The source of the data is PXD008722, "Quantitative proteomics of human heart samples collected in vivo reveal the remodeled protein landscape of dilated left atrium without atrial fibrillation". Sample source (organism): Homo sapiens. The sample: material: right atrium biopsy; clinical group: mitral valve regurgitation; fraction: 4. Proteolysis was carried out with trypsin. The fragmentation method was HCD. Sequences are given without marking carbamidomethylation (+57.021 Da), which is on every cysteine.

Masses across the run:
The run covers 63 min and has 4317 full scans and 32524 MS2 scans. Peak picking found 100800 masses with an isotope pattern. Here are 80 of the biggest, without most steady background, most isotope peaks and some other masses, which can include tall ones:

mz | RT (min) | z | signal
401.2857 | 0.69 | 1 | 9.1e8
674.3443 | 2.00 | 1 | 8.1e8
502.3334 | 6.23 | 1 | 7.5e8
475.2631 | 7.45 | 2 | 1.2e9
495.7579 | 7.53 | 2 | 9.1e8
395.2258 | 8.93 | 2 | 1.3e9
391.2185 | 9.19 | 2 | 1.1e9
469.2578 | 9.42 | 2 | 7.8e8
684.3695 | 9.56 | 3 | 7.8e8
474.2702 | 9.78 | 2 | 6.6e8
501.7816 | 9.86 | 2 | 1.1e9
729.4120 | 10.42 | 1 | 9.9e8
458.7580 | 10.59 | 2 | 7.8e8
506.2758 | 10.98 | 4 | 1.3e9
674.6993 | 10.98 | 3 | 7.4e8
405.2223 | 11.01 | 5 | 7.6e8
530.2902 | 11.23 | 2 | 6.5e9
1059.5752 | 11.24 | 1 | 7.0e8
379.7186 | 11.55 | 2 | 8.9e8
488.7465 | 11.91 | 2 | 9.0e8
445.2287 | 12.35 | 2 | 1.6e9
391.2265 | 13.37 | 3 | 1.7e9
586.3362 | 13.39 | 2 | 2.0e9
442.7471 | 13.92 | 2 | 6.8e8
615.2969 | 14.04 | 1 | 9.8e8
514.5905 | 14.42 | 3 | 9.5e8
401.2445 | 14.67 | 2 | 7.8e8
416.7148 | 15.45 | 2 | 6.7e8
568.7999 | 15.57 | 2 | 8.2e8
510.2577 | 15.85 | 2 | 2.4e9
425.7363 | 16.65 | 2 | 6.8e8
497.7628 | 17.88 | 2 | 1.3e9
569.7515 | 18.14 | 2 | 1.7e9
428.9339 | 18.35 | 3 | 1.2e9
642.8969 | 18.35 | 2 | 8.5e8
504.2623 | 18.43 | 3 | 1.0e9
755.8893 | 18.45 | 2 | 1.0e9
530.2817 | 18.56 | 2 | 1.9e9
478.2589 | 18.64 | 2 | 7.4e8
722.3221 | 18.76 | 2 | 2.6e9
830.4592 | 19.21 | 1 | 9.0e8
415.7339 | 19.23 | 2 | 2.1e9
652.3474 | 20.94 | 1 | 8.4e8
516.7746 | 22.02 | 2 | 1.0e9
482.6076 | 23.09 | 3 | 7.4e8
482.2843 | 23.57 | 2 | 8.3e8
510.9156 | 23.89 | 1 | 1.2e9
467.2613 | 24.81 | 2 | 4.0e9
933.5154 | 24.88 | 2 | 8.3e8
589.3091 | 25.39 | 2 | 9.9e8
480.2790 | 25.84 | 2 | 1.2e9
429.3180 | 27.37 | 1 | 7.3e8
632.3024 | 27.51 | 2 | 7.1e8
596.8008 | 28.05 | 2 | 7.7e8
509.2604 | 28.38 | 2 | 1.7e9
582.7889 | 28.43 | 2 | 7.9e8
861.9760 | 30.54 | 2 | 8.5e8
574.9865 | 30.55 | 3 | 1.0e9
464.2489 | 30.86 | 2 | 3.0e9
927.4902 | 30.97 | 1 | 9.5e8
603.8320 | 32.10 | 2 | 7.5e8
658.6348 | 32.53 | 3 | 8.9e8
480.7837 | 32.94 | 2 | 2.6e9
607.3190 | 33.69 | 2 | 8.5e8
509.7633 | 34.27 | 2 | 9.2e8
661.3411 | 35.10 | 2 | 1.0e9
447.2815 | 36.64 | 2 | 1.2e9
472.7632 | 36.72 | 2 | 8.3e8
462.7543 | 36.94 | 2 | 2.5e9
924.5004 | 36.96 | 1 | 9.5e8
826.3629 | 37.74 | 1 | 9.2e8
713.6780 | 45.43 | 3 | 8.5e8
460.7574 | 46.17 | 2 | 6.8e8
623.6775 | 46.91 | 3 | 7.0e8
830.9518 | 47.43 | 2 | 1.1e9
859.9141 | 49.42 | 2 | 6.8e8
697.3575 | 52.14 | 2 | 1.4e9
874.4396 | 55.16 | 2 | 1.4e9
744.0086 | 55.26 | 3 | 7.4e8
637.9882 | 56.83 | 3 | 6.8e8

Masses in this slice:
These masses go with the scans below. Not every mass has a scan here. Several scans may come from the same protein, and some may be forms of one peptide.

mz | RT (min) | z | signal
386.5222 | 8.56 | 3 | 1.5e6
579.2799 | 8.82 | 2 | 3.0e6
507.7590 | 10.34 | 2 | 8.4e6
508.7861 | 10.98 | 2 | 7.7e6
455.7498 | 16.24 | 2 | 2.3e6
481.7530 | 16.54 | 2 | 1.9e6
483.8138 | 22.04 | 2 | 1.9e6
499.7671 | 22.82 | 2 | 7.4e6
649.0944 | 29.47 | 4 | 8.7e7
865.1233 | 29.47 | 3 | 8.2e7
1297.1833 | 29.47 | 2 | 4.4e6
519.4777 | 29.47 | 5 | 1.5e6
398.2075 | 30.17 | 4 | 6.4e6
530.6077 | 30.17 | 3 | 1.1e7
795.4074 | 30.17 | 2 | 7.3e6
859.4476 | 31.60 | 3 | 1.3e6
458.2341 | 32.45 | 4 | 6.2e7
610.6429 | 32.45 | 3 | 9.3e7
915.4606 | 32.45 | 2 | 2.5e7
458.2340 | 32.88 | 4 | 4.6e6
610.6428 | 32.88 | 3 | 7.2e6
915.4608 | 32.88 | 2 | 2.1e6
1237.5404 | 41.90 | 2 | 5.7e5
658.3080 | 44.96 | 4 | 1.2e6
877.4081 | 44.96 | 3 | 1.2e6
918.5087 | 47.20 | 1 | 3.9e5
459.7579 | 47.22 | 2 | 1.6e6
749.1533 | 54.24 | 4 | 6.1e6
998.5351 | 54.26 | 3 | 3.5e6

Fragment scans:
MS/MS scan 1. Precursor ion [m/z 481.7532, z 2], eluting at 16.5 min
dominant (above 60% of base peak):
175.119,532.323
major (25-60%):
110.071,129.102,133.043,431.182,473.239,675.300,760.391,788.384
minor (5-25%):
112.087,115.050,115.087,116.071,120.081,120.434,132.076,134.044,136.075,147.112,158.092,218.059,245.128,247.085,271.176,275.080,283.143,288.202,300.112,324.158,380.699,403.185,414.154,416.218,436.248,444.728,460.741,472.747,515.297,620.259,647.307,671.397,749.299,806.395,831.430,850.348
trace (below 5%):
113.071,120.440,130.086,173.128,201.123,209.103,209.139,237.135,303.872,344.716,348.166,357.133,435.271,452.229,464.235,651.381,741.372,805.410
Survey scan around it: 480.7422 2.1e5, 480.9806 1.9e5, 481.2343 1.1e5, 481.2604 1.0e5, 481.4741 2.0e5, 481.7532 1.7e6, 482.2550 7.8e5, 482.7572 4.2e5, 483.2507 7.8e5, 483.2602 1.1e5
Best match: GGCRPFLR - 99%
Ion assignments: 532.323 is y4, 175.119 is y1, 760.391 is a7, 788.384 is b7, 675.300 is b6, 473.239 is parent-NH3++, 431.182 is b4, 133.043 is immonium C(cam), 671.397 is y5-NH3, 275.080 is b3, 158.092 is y1-NH3, 120.081 is immonium F, 647.307 is a6, 112.087 is immonium R-NH3, 831.430 is y6-NH3, 271.176 is y2-NH3, 115.050 is b2, 416.218 is y6-NH3++, 444.728 is y7-NH3++, 515.297 is y4-NH3, 134.044 is immonium C(cam) isotope, 414.154 is b4-NH3, 218.059 is internal-GC, 247.085 is a3, 403.185 is a4, 245.128 is internal-PF, 472.747 is parent-H2O++, 288.202 is y2, 435.271 is y3, 344.716 is y5++

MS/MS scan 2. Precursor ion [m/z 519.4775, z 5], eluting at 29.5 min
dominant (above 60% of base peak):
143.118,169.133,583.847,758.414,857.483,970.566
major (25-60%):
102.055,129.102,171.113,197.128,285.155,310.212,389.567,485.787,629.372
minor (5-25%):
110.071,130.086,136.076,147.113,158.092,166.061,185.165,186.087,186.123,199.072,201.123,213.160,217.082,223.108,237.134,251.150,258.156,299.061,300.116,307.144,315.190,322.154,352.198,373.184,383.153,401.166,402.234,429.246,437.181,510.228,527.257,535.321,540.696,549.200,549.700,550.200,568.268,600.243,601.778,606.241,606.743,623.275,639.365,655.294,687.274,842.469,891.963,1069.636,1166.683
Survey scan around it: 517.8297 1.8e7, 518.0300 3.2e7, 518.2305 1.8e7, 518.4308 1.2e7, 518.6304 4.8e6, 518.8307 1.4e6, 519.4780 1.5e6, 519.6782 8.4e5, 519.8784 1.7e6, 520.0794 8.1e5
Best match: AVNANGVGKPSDTSEPVLVEARPGTK - 90%
Ion assignments: 583.847 is y11++, 143.118 is a2, 758.414 is y7, 970.566 is y9, 169.133 is internal-PV-CO, 857.483 is y8, 102.055 is immonium E, 485.787 is y9++, 389.567 is y11+++, 197.128 is internal-PV, 129.102 is y1-H2O, 171.113 is b2, 629.372 is y6, 285.155 is b3, 310.212 is internal-PVL, 185.165 is internal-VL-CO, 429.246 is y8++, 535.321 is y10++, 147.113 is y1, 158.092 is internal-NA-CO, 186.087 is internal-NA, 186.123 is internal-GK, 891.963 is y17++, 402.234 is y4, 130.086 is y1-NH3, 315.190 is y6++, 199.072 is internal-DT-H2O, 213.160 is internal-VL, 300.116 is internal-PSD, 1069.636 is y10, 510.228 is b6-NH3, 401.166 is internal-PSDT, 1166.683 is y11, 639.365 is y12-H2O++, 527.257 is b6, 217.082 is internal-DT

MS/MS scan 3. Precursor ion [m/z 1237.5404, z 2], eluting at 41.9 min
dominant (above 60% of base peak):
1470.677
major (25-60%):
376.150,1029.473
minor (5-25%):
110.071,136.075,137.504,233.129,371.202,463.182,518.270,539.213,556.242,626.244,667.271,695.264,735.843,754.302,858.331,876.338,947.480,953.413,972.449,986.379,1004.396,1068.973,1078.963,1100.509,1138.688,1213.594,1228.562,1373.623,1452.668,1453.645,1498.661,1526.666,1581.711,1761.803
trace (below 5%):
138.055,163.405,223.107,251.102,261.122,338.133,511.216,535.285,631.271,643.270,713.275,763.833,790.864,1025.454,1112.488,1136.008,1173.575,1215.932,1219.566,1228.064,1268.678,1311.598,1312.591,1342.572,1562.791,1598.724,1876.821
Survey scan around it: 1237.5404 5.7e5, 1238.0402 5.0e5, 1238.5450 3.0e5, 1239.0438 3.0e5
Best match: SYSPYDYQPCLAGPNQDFHSK - 99%
Ion assignments: 1470.677 is y13, 1029.473 is y9, 376.150 is internal-PYD, 1100.509 is y10, 667.271 is internal-PYDYQ, 1581.711 is y14-NH3, 1068.973 is y18++, 972.449 is y8, 463.182 is internal-SPYD, 518.270 is y4, 1213.594 is y11, 735.843 is y13++, 1452.668 is y13-H2O, 1004.396 is b8, 986.379 is b8-H2O, 539.213 is internal-PYDY, 233.129 is internal-PY-CO, 371.202 is y3, 695.264 is b6-H2O, 1453.645 is y13-NH3, 1373.623 is y12, 1761.803 is y15, 136.075 is immonium Y, 876.338 is b7, 858.331 is b7-H2O, 110.071 is immonium H, 261.122 is internal-PY, 251.102 is b2, 511.216 is internal-YSPY, 1598.724 is y14, 223.107 is a2, 338.133 is b3, 1876.821 is y16, 1112.488 is y19++, 713.275 is b6, 790.864 is y14-H2O++

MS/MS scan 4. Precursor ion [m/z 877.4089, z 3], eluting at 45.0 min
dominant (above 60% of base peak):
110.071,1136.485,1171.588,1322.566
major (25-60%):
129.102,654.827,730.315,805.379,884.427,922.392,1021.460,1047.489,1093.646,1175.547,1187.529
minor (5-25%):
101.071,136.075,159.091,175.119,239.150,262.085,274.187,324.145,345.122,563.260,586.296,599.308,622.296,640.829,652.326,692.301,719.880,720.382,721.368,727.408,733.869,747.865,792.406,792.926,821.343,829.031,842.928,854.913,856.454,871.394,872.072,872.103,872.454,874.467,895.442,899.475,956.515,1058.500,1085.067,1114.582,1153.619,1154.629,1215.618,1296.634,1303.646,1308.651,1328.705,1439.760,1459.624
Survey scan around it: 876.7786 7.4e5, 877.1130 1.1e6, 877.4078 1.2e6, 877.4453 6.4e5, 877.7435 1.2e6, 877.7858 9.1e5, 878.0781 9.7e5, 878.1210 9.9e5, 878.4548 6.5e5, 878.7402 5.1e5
Best match: KQGPHFAEYLHWDVTEECEVR - 99%
Ion assignments: 1322.566 is y10, 110.071 is immonium H, 1136.485 is y9, 1171.588 is b10, 922.392 is y7, 1021.460 is y8, 654.827 is b11++, 805.379 is b13++, 730.315 is y11++, 1187.529 is y19++, 175.119 is y1, 1459.624 is y11, 274.187 is y2, 821.343 is y6, 1058.500 is b9, 747.865 is b12++, 692.301 is y5, 586.296 is b10++, 854.913 is b14++, 159.091 is immonium W, 136.075 is immonium Y, 1308.651 is b11, 563.260 is y4, 239.150 is b2-H2O, 871.394 is parent-H2O+++, 895.442 is b8, 324.145 is internal-HW, 101.071 is immonium Q

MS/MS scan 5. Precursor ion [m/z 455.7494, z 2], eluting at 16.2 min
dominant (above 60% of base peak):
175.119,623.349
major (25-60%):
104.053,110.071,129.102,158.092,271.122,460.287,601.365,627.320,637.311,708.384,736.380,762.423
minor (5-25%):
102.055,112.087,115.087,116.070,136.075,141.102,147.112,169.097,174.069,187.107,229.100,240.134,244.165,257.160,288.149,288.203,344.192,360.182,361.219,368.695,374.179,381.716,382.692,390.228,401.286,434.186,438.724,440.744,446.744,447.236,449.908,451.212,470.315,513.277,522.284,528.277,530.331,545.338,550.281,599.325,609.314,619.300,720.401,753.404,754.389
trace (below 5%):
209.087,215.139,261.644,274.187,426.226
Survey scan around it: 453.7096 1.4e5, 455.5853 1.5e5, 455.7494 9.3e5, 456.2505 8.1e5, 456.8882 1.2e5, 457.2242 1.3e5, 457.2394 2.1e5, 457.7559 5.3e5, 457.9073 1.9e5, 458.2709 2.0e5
Best match: MRYVSVR - 99%
Ion assignments: 175.119 is y1, 623.349 is y5, 271.122 is b2-NH3, 708.384 is a6, 637.311 is b5, 104.053 is immonium M, 762.423 is y6-NH3, 460.287 is y4, 736.380 is b6, 158.092 is y1-NH3, 136.075 is immonium Y, 447.236 is parent-NH3++, 361.219 is y3, 288.149 is b2, 619.300 is b5-H2O, 434.186 is b3-NH3, 112.087 is immonium R-NH3, 381.716 is y6-NH3++, 446.744 is parent-H2O++, 609.314 is a5, 360.182 is b6-NH3++, 550.281 is b4, 368.695 is b6++, 390.228 is y6++, 257.160 is y2-NH3, 451.212 is b3, 522.284 is a4, 187.107 is internal-VS, 344.192 is y3-NH3, 169.097 is internal-VS-H2O, 274.187 is y2

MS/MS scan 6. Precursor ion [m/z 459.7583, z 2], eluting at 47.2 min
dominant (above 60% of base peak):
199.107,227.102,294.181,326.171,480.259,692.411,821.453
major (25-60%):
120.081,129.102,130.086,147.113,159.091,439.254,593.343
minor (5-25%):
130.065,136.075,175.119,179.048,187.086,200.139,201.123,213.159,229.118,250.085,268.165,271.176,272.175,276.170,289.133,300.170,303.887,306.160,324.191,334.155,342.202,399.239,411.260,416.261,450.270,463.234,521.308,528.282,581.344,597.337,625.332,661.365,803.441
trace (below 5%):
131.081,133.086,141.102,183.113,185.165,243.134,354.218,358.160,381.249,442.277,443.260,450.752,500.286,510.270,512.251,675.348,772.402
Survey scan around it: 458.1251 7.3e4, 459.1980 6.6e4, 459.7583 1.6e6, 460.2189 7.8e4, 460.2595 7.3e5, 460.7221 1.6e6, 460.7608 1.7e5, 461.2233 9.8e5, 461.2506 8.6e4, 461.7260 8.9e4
Best match: PEVIWFK - 99%
Ion assignments: 199.107 is a2, 227.102 is b2, 480.259 is y3, 821.453 is y6, 692.411 is y5, 294.181 is y2, 326.171 is b3, 147.113 is y1, 159.091 is immonium W, 129.102 is y1-H2O, 120.081 is immonium F, 130.086 is y1-NH3, 593.343 is y4, 439.254 is b4, 342.202 is internal-EVI, 399.239 is internal-VIW, 229.118 is internal-EV, 300.170 is internal-IW, 306.160 is internal-WF-CO, 528.282 is internal-EVIW, 411.260 is a4, 334.155 is internal-WF, 803.441 is y6-H2O, 276.170 is y2-H2O, 597.337 is a5, 201.123 is internal-EV-CO, 625.332 is b5, 213.159 is internal-VI, 272.175 is internal-IW-CO, 463.234 is y3-NH3, 324.191 is internal-EVI-H2O, 450.752 is parent-H2O++, 772.402 is b6, 185.165 is internal-VI-CO

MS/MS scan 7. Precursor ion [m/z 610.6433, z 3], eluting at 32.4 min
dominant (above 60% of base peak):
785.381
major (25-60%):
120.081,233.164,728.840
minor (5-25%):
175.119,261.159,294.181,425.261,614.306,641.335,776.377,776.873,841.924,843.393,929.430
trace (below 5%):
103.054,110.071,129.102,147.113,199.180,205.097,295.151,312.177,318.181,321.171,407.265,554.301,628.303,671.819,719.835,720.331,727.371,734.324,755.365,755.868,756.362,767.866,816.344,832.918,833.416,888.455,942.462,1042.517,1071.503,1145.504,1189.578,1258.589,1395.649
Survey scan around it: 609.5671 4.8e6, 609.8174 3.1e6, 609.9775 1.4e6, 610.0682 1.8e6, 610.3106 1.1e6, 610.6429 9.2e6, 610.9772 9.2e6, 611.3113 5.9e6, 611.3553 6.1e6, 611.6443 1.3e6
Best match: FIINDREVSDSEIHR - 99%
Ion assignments: 785.381 is y13++, 233.164 is a2, 120.081 is immonium F, 728.840 is y12++, 841.924 is y14++, 641.335 is y5, 261.159 is b2, 175.119 is y1, 776.873 is y13-NH3++, 614.306 is y10++, 843.393 is y7, 425.261 is y3, 776.377 is y13-H2O++, 671.819 is y11++, 720.331 is y12-NH3++, 756.362 is y6, 312.177 is y2, 110.071 is immonium H, 888.455 is b7, 942.462 is y8, 1071.503 is y9, 833.416 is y14-NH3++, 554.301 is y4, 719.835 is y12-H2O++, 321.171 is y5++, 295.151 is y2-NH3, 832.918 is y14-H2O++, 1189.578 is b10

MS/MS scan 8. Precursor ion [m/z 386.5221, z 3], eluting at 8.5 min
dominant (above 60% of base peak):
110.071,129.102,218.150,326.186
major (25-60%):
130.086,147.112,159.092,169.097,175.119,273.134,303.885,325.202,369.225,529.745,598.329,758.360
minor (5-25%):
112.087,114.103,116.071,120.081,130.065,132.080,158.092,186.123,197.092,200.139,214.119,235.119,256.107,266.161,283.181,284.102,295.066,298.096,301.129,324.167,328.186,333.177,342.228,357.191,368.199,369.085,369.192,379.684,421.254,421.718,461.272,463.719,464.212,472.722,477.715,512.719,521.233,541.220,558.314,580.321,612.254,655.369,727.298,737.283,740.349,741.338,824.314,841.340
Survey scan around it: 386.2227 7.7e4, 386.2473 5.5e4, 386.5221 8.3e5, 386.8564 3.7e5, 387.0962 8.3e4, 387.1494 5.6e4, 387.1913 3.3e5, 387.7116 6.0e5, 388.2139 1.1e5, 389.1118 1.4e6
Best match: VNWCHKDAK - 99%
Ion assignments: 218.150 is y2, 129.102 is y1-H2O, 110.071 is immonium H, 159.092 is immonium W, 147.112 is y1, 758.360 is y6, 273.134 is internal-NW-CO, 130.086 is y1-NH3, 529.745 is y8++, 598.329 is y5, 472.722 is y7++, 521.233 is y8-NH3++, 333.177 is y3, 266.161 is internal-HK, 461.272 is y4, 541.220 is internal-CHKD, 298.096 is internal-CH, 214.119 is b2, 197.092 is b2-NH3, 301.129 is internal-NW, 200.139 is y2-H2O, 464.212 is y7-NH3++, 580.321 is y5-H2O, 379.684 is y6++, 186.123 is a2, 463.719 is y7-H2O++, 741.338 is y6-NH3, 740.349 is y6-H2O

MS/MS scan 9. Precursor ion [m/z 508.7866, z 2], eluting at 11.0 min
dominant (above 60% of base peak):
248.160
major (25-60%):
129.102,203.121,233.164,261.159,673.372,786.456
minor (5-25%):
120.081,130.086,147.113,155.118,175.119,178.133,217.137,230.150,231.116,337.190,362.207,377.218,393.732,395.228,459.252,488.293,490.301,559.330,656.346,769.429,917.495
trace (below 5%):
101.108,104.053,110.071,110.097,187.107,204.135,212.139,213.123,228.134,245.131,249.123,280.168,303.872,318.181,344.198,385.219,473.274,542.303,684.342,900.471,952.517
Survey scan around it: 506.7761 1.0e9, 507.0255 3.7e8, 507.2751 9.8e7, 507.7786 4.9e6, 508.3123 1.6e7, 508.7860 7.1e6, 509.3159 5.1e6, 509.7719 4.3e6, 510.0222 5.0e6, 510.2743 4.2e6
Best match: VMLNAGQKR - 99%
Ion assignments: 786.456 is y7, 673.372 is y6, 203.121 is a2, 231.116 is b2, 559.330 is y5, 488.293 is y4, 393.732 is y7++, 459.252 is y8++, 917.495 is y8, 769.429 is y7-NH3, 175.119 is y1, 656.346 is y6-NH3, 217.137 is internal-ML-CO, 337.190 is y6++, 104.053 is immonium M, 228.134 is internal-LN, 385.219 is y7-NH3++, 344.198 is b3, 245.131 is internal-ML, 900.471 is y8-NH3, 101.108 is immonium K, 542.303 is y5-NH3, 280.168 is y5++

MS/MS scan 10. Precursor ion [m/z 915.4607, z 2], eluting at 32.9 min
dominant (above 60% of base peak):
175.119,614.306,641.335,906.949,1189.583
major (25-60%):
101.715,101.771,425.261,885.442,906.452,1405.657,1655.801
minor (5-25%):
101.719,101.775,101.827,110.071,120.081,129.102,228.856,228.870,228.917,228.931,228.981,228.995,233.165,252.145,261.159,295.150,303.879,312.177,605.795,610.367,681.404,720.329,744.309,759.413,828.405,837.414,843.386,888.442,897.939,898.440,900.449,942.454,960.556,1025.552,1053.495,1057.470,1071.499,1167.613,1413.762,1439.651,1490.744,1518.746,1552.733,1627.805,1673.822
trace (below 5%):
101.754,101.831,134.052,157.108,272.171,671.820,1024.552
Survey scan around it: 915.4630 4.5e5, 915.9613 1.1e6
The same neutral mass as scan 7, at another charge. Recurring here: that scan's y2, y3, y5, y7, y8, y9, y10++ and y11++.
Best match: FIINDREVSDSEIHR - 99%
Ion assignments: 906.949 is parent-NH3++, 641.335 is y5, 1189.583 is b10, 175.119 is y1, 614.306 is y10++, 1655.801 is b14, 906.452 is parent-H2O++, 1405.657 is b12, 425.261 is y3, 1518.746 is b13, 110.071 is immonium H, 843.386 is y7, 261.159 is b2, 1071.499 is y9, 233.165 is a2, 942.454 is y8, 312.177 is y2, 1552.733 is y13-NH3, 1439.651 is y12-NH3, 1490.744 is a13, 120.081 is immonium F, 1053.495 is y9-H2O, 720.329 is y12-NH3++, 295.150 is y2-NH3, 759.413 is b6, 1627.805 is a14, 828.405 is b14++, 605.795 is y10-NH3++, 157.108 is y1-H2O, 671.820 is y11++

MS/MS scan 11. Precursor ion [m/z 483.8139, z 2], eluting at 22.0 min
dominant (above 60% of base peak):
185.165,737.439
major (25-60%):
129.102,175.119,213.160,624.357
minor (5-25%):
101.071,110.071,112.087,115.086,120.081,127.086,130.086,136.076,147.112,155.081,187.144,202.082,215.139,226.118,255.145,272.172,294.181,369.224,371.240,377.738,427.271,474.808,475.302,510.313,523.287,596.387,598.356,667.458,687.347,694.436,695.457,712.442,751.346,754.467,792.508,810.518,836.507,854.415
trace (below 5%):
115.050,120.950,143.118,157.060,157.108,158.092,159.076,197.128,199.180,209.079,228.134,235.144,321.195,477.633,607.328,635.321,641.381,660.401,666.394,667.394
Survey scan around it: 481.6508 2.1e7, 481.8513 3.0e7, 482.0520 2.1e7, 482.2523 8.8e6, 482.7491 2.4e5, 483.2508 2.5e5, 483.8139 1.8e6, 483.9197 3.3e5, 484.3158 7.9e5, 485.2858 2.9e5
Best match: LVINRVPR - 99%
Ion assignments: 737.439 is y6-NH3, 185.165 is a2, 175.119 is y1, 213.160 is b2, 624.357 is y5-NH3, 836.507 is y7-NH3, 272.172 is y2, 596.387 is b5, 427.271 is y7++, 377.738 is y6++, 695.457 is b6, 112.087 is immonium R-NH3, 255.145 is y2-NH3, 754.467 is y6, 475.302 is parent-NH3++, 371.240 is y3, 474.808 is parent-H2O++, 510.313 is y4-NH3, 792.508 is b7, 667.458 is a6, 369.224 is y6-NH3++, 197.128 is internal-VP, 158.092 is y1-NH3, 228.134 is internal-IN, 641.381 is y5, 321.195 is y5++, 157.108 is y1-H2O

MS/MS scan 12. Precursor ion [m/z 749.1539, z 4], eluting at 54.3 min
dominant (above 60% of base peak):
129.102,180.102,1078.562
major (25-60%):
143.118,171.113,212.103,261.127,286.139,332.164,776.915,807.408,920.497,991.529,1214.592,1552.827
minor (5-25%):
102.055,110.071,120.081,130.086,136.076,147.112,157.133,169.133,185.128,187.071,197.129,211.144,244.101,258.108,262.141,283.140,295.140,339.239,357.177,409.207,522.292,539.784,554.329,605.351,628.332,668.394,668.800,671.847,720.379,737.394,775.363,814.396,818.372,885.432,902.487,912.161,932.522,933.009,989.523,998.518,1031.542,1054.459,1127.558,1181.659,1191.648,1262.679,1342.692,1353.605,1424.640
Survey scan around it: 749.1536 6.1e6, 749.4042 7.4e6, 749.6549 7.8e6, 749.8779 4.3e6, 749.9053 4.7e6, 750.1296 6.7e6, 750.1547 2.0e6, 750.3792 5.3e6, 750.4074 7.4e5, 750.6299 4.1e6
Best match: LM(ox)ALSNEIKNPTIPLKSELAYEIFDK - 99%
Ion assignments: 129.102 is y1-H2O, 1214.592 is y10, 776.915 is y13++, 261.127 is b2, 1552.827 is y13, 332.164 is b3, 885.432 is y7, 147.112 is y1, 409.207 is y3, 197.129 is b2-CH4SO, 120.081 is immonium F, 814.396 is y6, 998.518 is y8, 522.292 is y4, 339.239 is internal-PLK, 262.141 is y2, 136.076 is immonium Y, 130.086 is y1-NH3, 671.847 is y11++, 102.055 is immonium E, 1127.558 is y9, 1342.692 is y11, 668.394 is internal-PLKSEL, 775.363 is b7, 989.523 is y17++
Likely also present: VADALTNAVAHVDDMPNALSALSDLHAHK [z=4] - 171.113 is b2, 286.139 is b3, 357.177 is b4, 605.351 is y5, 720.379 is y6, 807.408 is y7, 920.497 is y8, 991.529 is y9, 1078.562 is y10, 1191.648 is y11, 1262.679 is y12

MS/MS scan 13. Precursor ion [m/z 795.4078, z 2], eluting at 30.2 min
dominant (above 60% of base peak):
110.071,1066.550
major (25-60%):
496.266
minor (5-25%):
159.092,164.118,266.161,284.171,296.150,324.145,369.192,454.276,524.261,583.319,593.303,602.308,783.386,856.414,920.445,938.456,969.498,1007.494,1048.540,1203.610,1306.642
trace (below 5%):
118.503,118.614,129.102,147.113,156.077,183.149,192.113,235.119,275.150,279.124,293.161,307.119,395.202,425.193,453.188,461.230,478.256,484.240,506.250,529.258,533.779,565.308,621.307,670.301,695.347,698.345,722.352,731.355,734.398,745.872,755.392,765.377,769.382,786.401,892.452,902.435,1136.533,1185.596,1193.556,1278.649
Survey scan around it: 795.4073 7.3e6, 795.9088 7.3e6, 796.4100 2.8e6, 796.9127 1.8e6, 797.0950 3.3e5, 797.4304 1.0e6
Best match: VTWHPLSADEGLHK - 99%
Ion assignments: 1066.550 is y10, 110.071 is immonium H, 496.266 is a4, 524.261 is b4, 159.092 is immonium W, 284.171 is y2, 1048.540 is y10-H2O, 324.145 is internal-WH, 296.150 is internal-WH-CO, 583.319 is y5, 602.308 is y11++, 1306.642 is b12, 593.303 is y11-H2O++, 856.414 is y8, 266.161 is y2-H2O, 969.498 is y9, 454.276 is y4, 1203.610 is y11, 369.192 is b3-H2O, 1007.494 is b9, 425.193 is internal-TWH, 1193.556 is b11, 533.779 is y10++, 786.401 is parent-H2O++, 235.119 is internal-HP, 129.102 is y1-H2O, 745.872 is y13++, 1278.649 is a12, 147.113 is y1, 565.308 is y5-H2O, 769.382 is y7, 506.250 is b4-H2O, 722.352 is b13++, 484.240 is internal-PLSAD, 1185.596 is y11-H2O, 698.345 is y6, 734.398 is b6, 695.347 is y12++, 1136.533 is b10

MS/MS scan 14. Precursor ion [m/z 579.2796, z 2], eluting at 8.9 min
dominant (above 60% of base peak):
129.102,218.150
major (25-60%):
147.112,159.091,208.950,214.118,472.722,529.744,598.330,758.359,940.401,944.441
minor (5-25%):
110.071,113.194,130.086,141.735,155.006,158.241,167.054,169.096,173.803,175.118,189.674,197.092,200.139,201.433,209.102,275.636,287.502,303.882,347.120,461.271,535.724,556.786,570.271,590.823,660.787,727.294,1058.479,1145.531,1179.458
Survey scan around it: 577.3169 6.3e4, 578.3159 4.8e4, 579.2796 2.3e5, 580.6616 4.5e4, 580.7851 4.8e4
The same neutral mass as scan 8, at another charge and at about the same time. Shared peaks include that scan's b2, y1, y2, y4, y5, y6, y7++ and y8++.
Best match: VNWCHKDAK - 99%
Ion assignments: 218.150 is y2, 129.102 is y1-H2O, 529.744 is y8++, 944.441 is y7, 159.091 is immonium W, 758.359 is y6, 147.112 is y1, 214.118 is b2, 598.330 is y5, 940.401 is b7, 472.722 is y7++, 197.092 is b2-NH3, 130.086 is y1-NH3, 1058.479 is y8, 570.271 is parent-H2O++, 110.071 is immonium H, 461.271 is y4, 200.139 is y2-H2O

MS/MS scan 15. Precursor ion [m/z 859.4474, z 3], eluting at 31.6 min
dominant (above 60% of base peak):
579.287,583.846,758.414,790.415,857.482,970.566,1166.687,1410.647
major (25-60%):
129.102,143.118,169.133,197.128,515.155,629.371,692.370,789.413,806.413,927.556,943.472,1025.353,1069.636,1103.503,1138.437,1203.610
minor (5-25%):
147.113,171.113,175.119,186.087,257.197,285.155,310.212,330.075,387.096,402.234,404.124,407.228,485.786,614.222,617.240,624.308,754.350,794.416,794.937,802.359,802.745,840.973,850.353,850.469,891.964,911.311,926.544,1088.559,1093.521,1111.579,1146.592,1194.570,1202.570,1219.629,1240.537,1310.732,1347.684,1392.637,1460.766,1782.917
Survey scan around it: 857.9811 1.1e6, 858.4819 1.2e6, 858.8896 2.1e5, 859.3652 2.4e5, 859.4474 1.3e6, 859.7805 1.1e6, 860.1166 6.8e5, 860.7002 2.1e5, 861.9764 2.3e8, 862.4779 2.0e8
Against scan 2, the neutral mass is about 17.03 Da lighter. Recurring here: scan 2's y7, y8, y9, y9++, y10, y11, y11++ and y17++.
Best match: AVNAN(-nh3)GVGKPSDTSEPVLVEARPGTK - 70%
Ion assignments: 1166.687 is y11, 857.482 is y8, 970.566 is y9, 1410.647 is b15, 758.414 is y7, 583.846 is y11++, 629.371 is y6, 143.118 is a2, 197.128 is internal-PV, 129.102 is y1-H2O, 1069.636 is y10, 169.133 is internal-PV-CO, 1203.610 is y24++, 171.113 is b2, 891.964 is y17++, 754.350 is b16++, 285.155 is b3, 402.234 is y4, 485.786 is y9++, 794.416 is b9, 147.113 is y1, 310.212 is internal-PVL, 1093.521 is b12, 1782.917 is y17, 186.087 is internal-NA, 802.745 is y24+++, 1146.592 is y23++, 1194.570 is b13, 617.240 is internal-PSDTSE, 1392.637 is b15-H2O

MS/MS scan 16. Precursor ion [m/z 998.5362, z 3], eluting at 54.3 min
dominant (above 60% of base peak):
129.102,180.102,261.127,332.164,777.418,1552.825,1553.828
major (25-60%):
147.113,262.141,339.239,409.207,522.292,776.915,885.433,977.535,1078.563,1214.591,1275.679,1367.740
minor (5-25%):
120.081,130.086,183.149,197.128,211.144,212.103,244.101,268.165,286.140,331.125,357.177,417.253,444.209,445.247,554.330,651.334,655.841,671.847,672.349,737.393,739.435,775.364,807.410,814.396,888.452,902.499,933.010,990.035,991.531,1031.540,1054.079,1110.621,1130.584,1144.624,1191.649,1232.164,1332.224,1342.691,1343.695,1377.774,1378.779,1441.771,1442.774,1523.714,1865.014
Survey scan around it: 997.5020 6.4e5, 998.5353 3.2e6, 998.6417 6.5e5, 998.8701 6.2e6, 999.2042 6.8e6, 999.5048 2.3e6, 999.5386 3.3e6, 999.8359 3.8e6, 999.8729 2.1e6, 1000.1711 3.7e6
Same neutral mass as scan 12, in a different charge state and at about the same time. The peaks in common include scan 12's y4, y6, y7, y10, y11, y11++, y13 and y13++.
Best match: LM(ox)ALSNEIKNPTIPLKSELAYEIFDK - 99%
Ion assignments: 1553.828 is y13 isotope, 332.164 is b3, 129.102 is y1-H2O, 1552.825 is y13, 777.418 is y13++ isotope, 261.127 is b2, 776.915 is y13++, 1214.591 is y10, 409.207 is y3, 262.141 is y2, 339.239 is internal-PLK, 147.113 is y1, 522.292 is y4, 885.433 is y7, 197.128 is b2-CH4SO, 814.396 is y6, 1343.695 is y11 isotope, 1342.691 is y11, 183.149 is internal-IP-CO, 212.103 is internal-NP, 268.165 is b3-CH4SO, 1442.774 is b13 isotope, 1441.771 is b13, 445.247 is b4, 672.349 is y11++ isotope, 211.144 is internal-IP, 1130.584 is b10, 775.364 is b7, 671.847 is y11++, 651.334 is y5, 120.081 is immonium F, 417.253 is a4, 655.841 is b12-H2O++, 888.452 is b8, 130.086 is y1-NH3, 331.125 is internal-SNE, 1378.779 is b13-CH4SO isotope, 990.035 is b18-NH3++, 1377.774 is b13-CH4SO, 444.209 is internal-LSNE
Likely also present: VADALTNAVAHVDDMPNALSALSDLHAHK [z=3] - 286.140 is b3, 357.177 is b4, 807.410 is y7, 991.531 is y9, 1078.563 is y10, 1191.649 is y11, 1523.714 is b15

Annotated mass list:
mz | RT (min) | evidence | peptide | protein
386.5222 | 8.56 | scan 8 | VNWCHKDAK | MYOM2
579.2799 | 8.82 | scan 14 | VNWCHKDAK | MYOM2
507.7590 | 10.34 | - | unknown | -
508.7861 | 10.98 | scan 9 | VMLNAGQKR | TNS1
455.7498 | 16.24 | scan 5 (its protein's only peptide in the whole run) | MRYVSVR | SUB1 (rests on one peptide)
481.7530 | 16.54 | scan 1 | GGCRPFLR | TNS1
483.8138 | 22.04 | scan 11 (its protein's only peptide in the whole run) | LVINRVPR | EIPR1 (rests on one peptide)
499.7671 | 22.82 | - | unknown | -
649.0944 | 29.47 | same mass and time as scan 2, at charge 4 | AVNANGVGKPSDTSEPVLVEARPGTK | MYOM2
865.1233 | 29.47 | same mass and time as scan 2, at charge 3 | AVNANGVGKPSDTSEPVLVEARPGTK | MYOM2
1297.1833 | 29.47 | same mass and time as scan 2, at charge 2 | AVNANGVGKPSDTSEPVLVEARPGTK | MYOM2
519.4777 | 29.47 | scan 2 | AVNANGVGKPSDTSEPVLVEARPGTK | MYOM2
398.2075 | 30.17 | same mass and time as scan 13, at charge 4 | VTWHPLSADEGLHK | COL14A1
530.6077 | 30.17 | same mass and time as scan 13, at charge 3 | VTWHPLSADEGLHK | COL14A1
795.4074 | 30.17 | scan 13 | VTWHPLSADEGLHK | COL14A1
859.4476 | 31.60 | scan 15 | AVNAN(-nh3)GVGKPSDTSEPVLVEARPGTK (uncertain) | MYOM2, if the peptide is right
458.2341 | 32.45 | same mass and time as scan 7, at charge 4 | FIINDREVSDSEIHR | MYOM2
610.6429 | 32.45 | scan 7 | FIINDREVSDSEIHR | MYOM2
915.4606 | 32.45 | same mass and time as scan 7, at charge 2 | FIINDREVSDSEIHR | MYOM2
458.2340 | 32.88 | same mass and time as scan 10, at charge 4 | FIINDREVSDSEIHR | MYOM2
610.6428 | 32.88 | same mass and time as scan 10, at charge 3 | FIINDREVSDSEIHR | MYOM2
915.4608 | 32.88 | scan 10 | FIINDREVSDSEIHR | MYOM2
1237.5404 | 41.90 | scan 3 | SYSPYDYQPCLAGPNQDFHSK | TNS1
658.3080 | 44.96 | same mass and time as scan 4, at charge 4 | KQGPHFAEYLHWDVTEECEVR | MYOM2
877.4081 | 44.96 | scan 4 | KQGPHFAEYLHWDVTEECEVR | MYOM2
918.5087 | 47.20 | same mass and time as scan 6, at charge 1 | PEVIWFK | MYOM2
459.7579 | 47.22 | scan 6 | PEVIWFK | MYOM2
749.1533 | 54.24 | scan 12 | LM(ox)ALSNEIKNPTIPLKSELAYEIFDK | MYOM2
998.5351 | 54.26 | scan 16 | LM(ox)ALSNEIKNPTIPLKSELAYEIFDK | MYOM2

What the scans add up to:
- Scans 1, 3 and 9: 3 peptides of Tensin-1 (TNS1, Q9HBL0). These scans cover residues 326-333, 917-937 and 1831-1839 of its 1839 residues.
- Scans 2, 4, 6, 7, 8, 10, 12, 14 and 16: 6 peptides of Myomesin-2 (MYOM2, P54296). These scans cover residues 889-914, 1004-1029, 1049-1063, 1127-1147, 1262-1270 and 1374-1380 of its 1465 residues. Scan 15 may belong here too.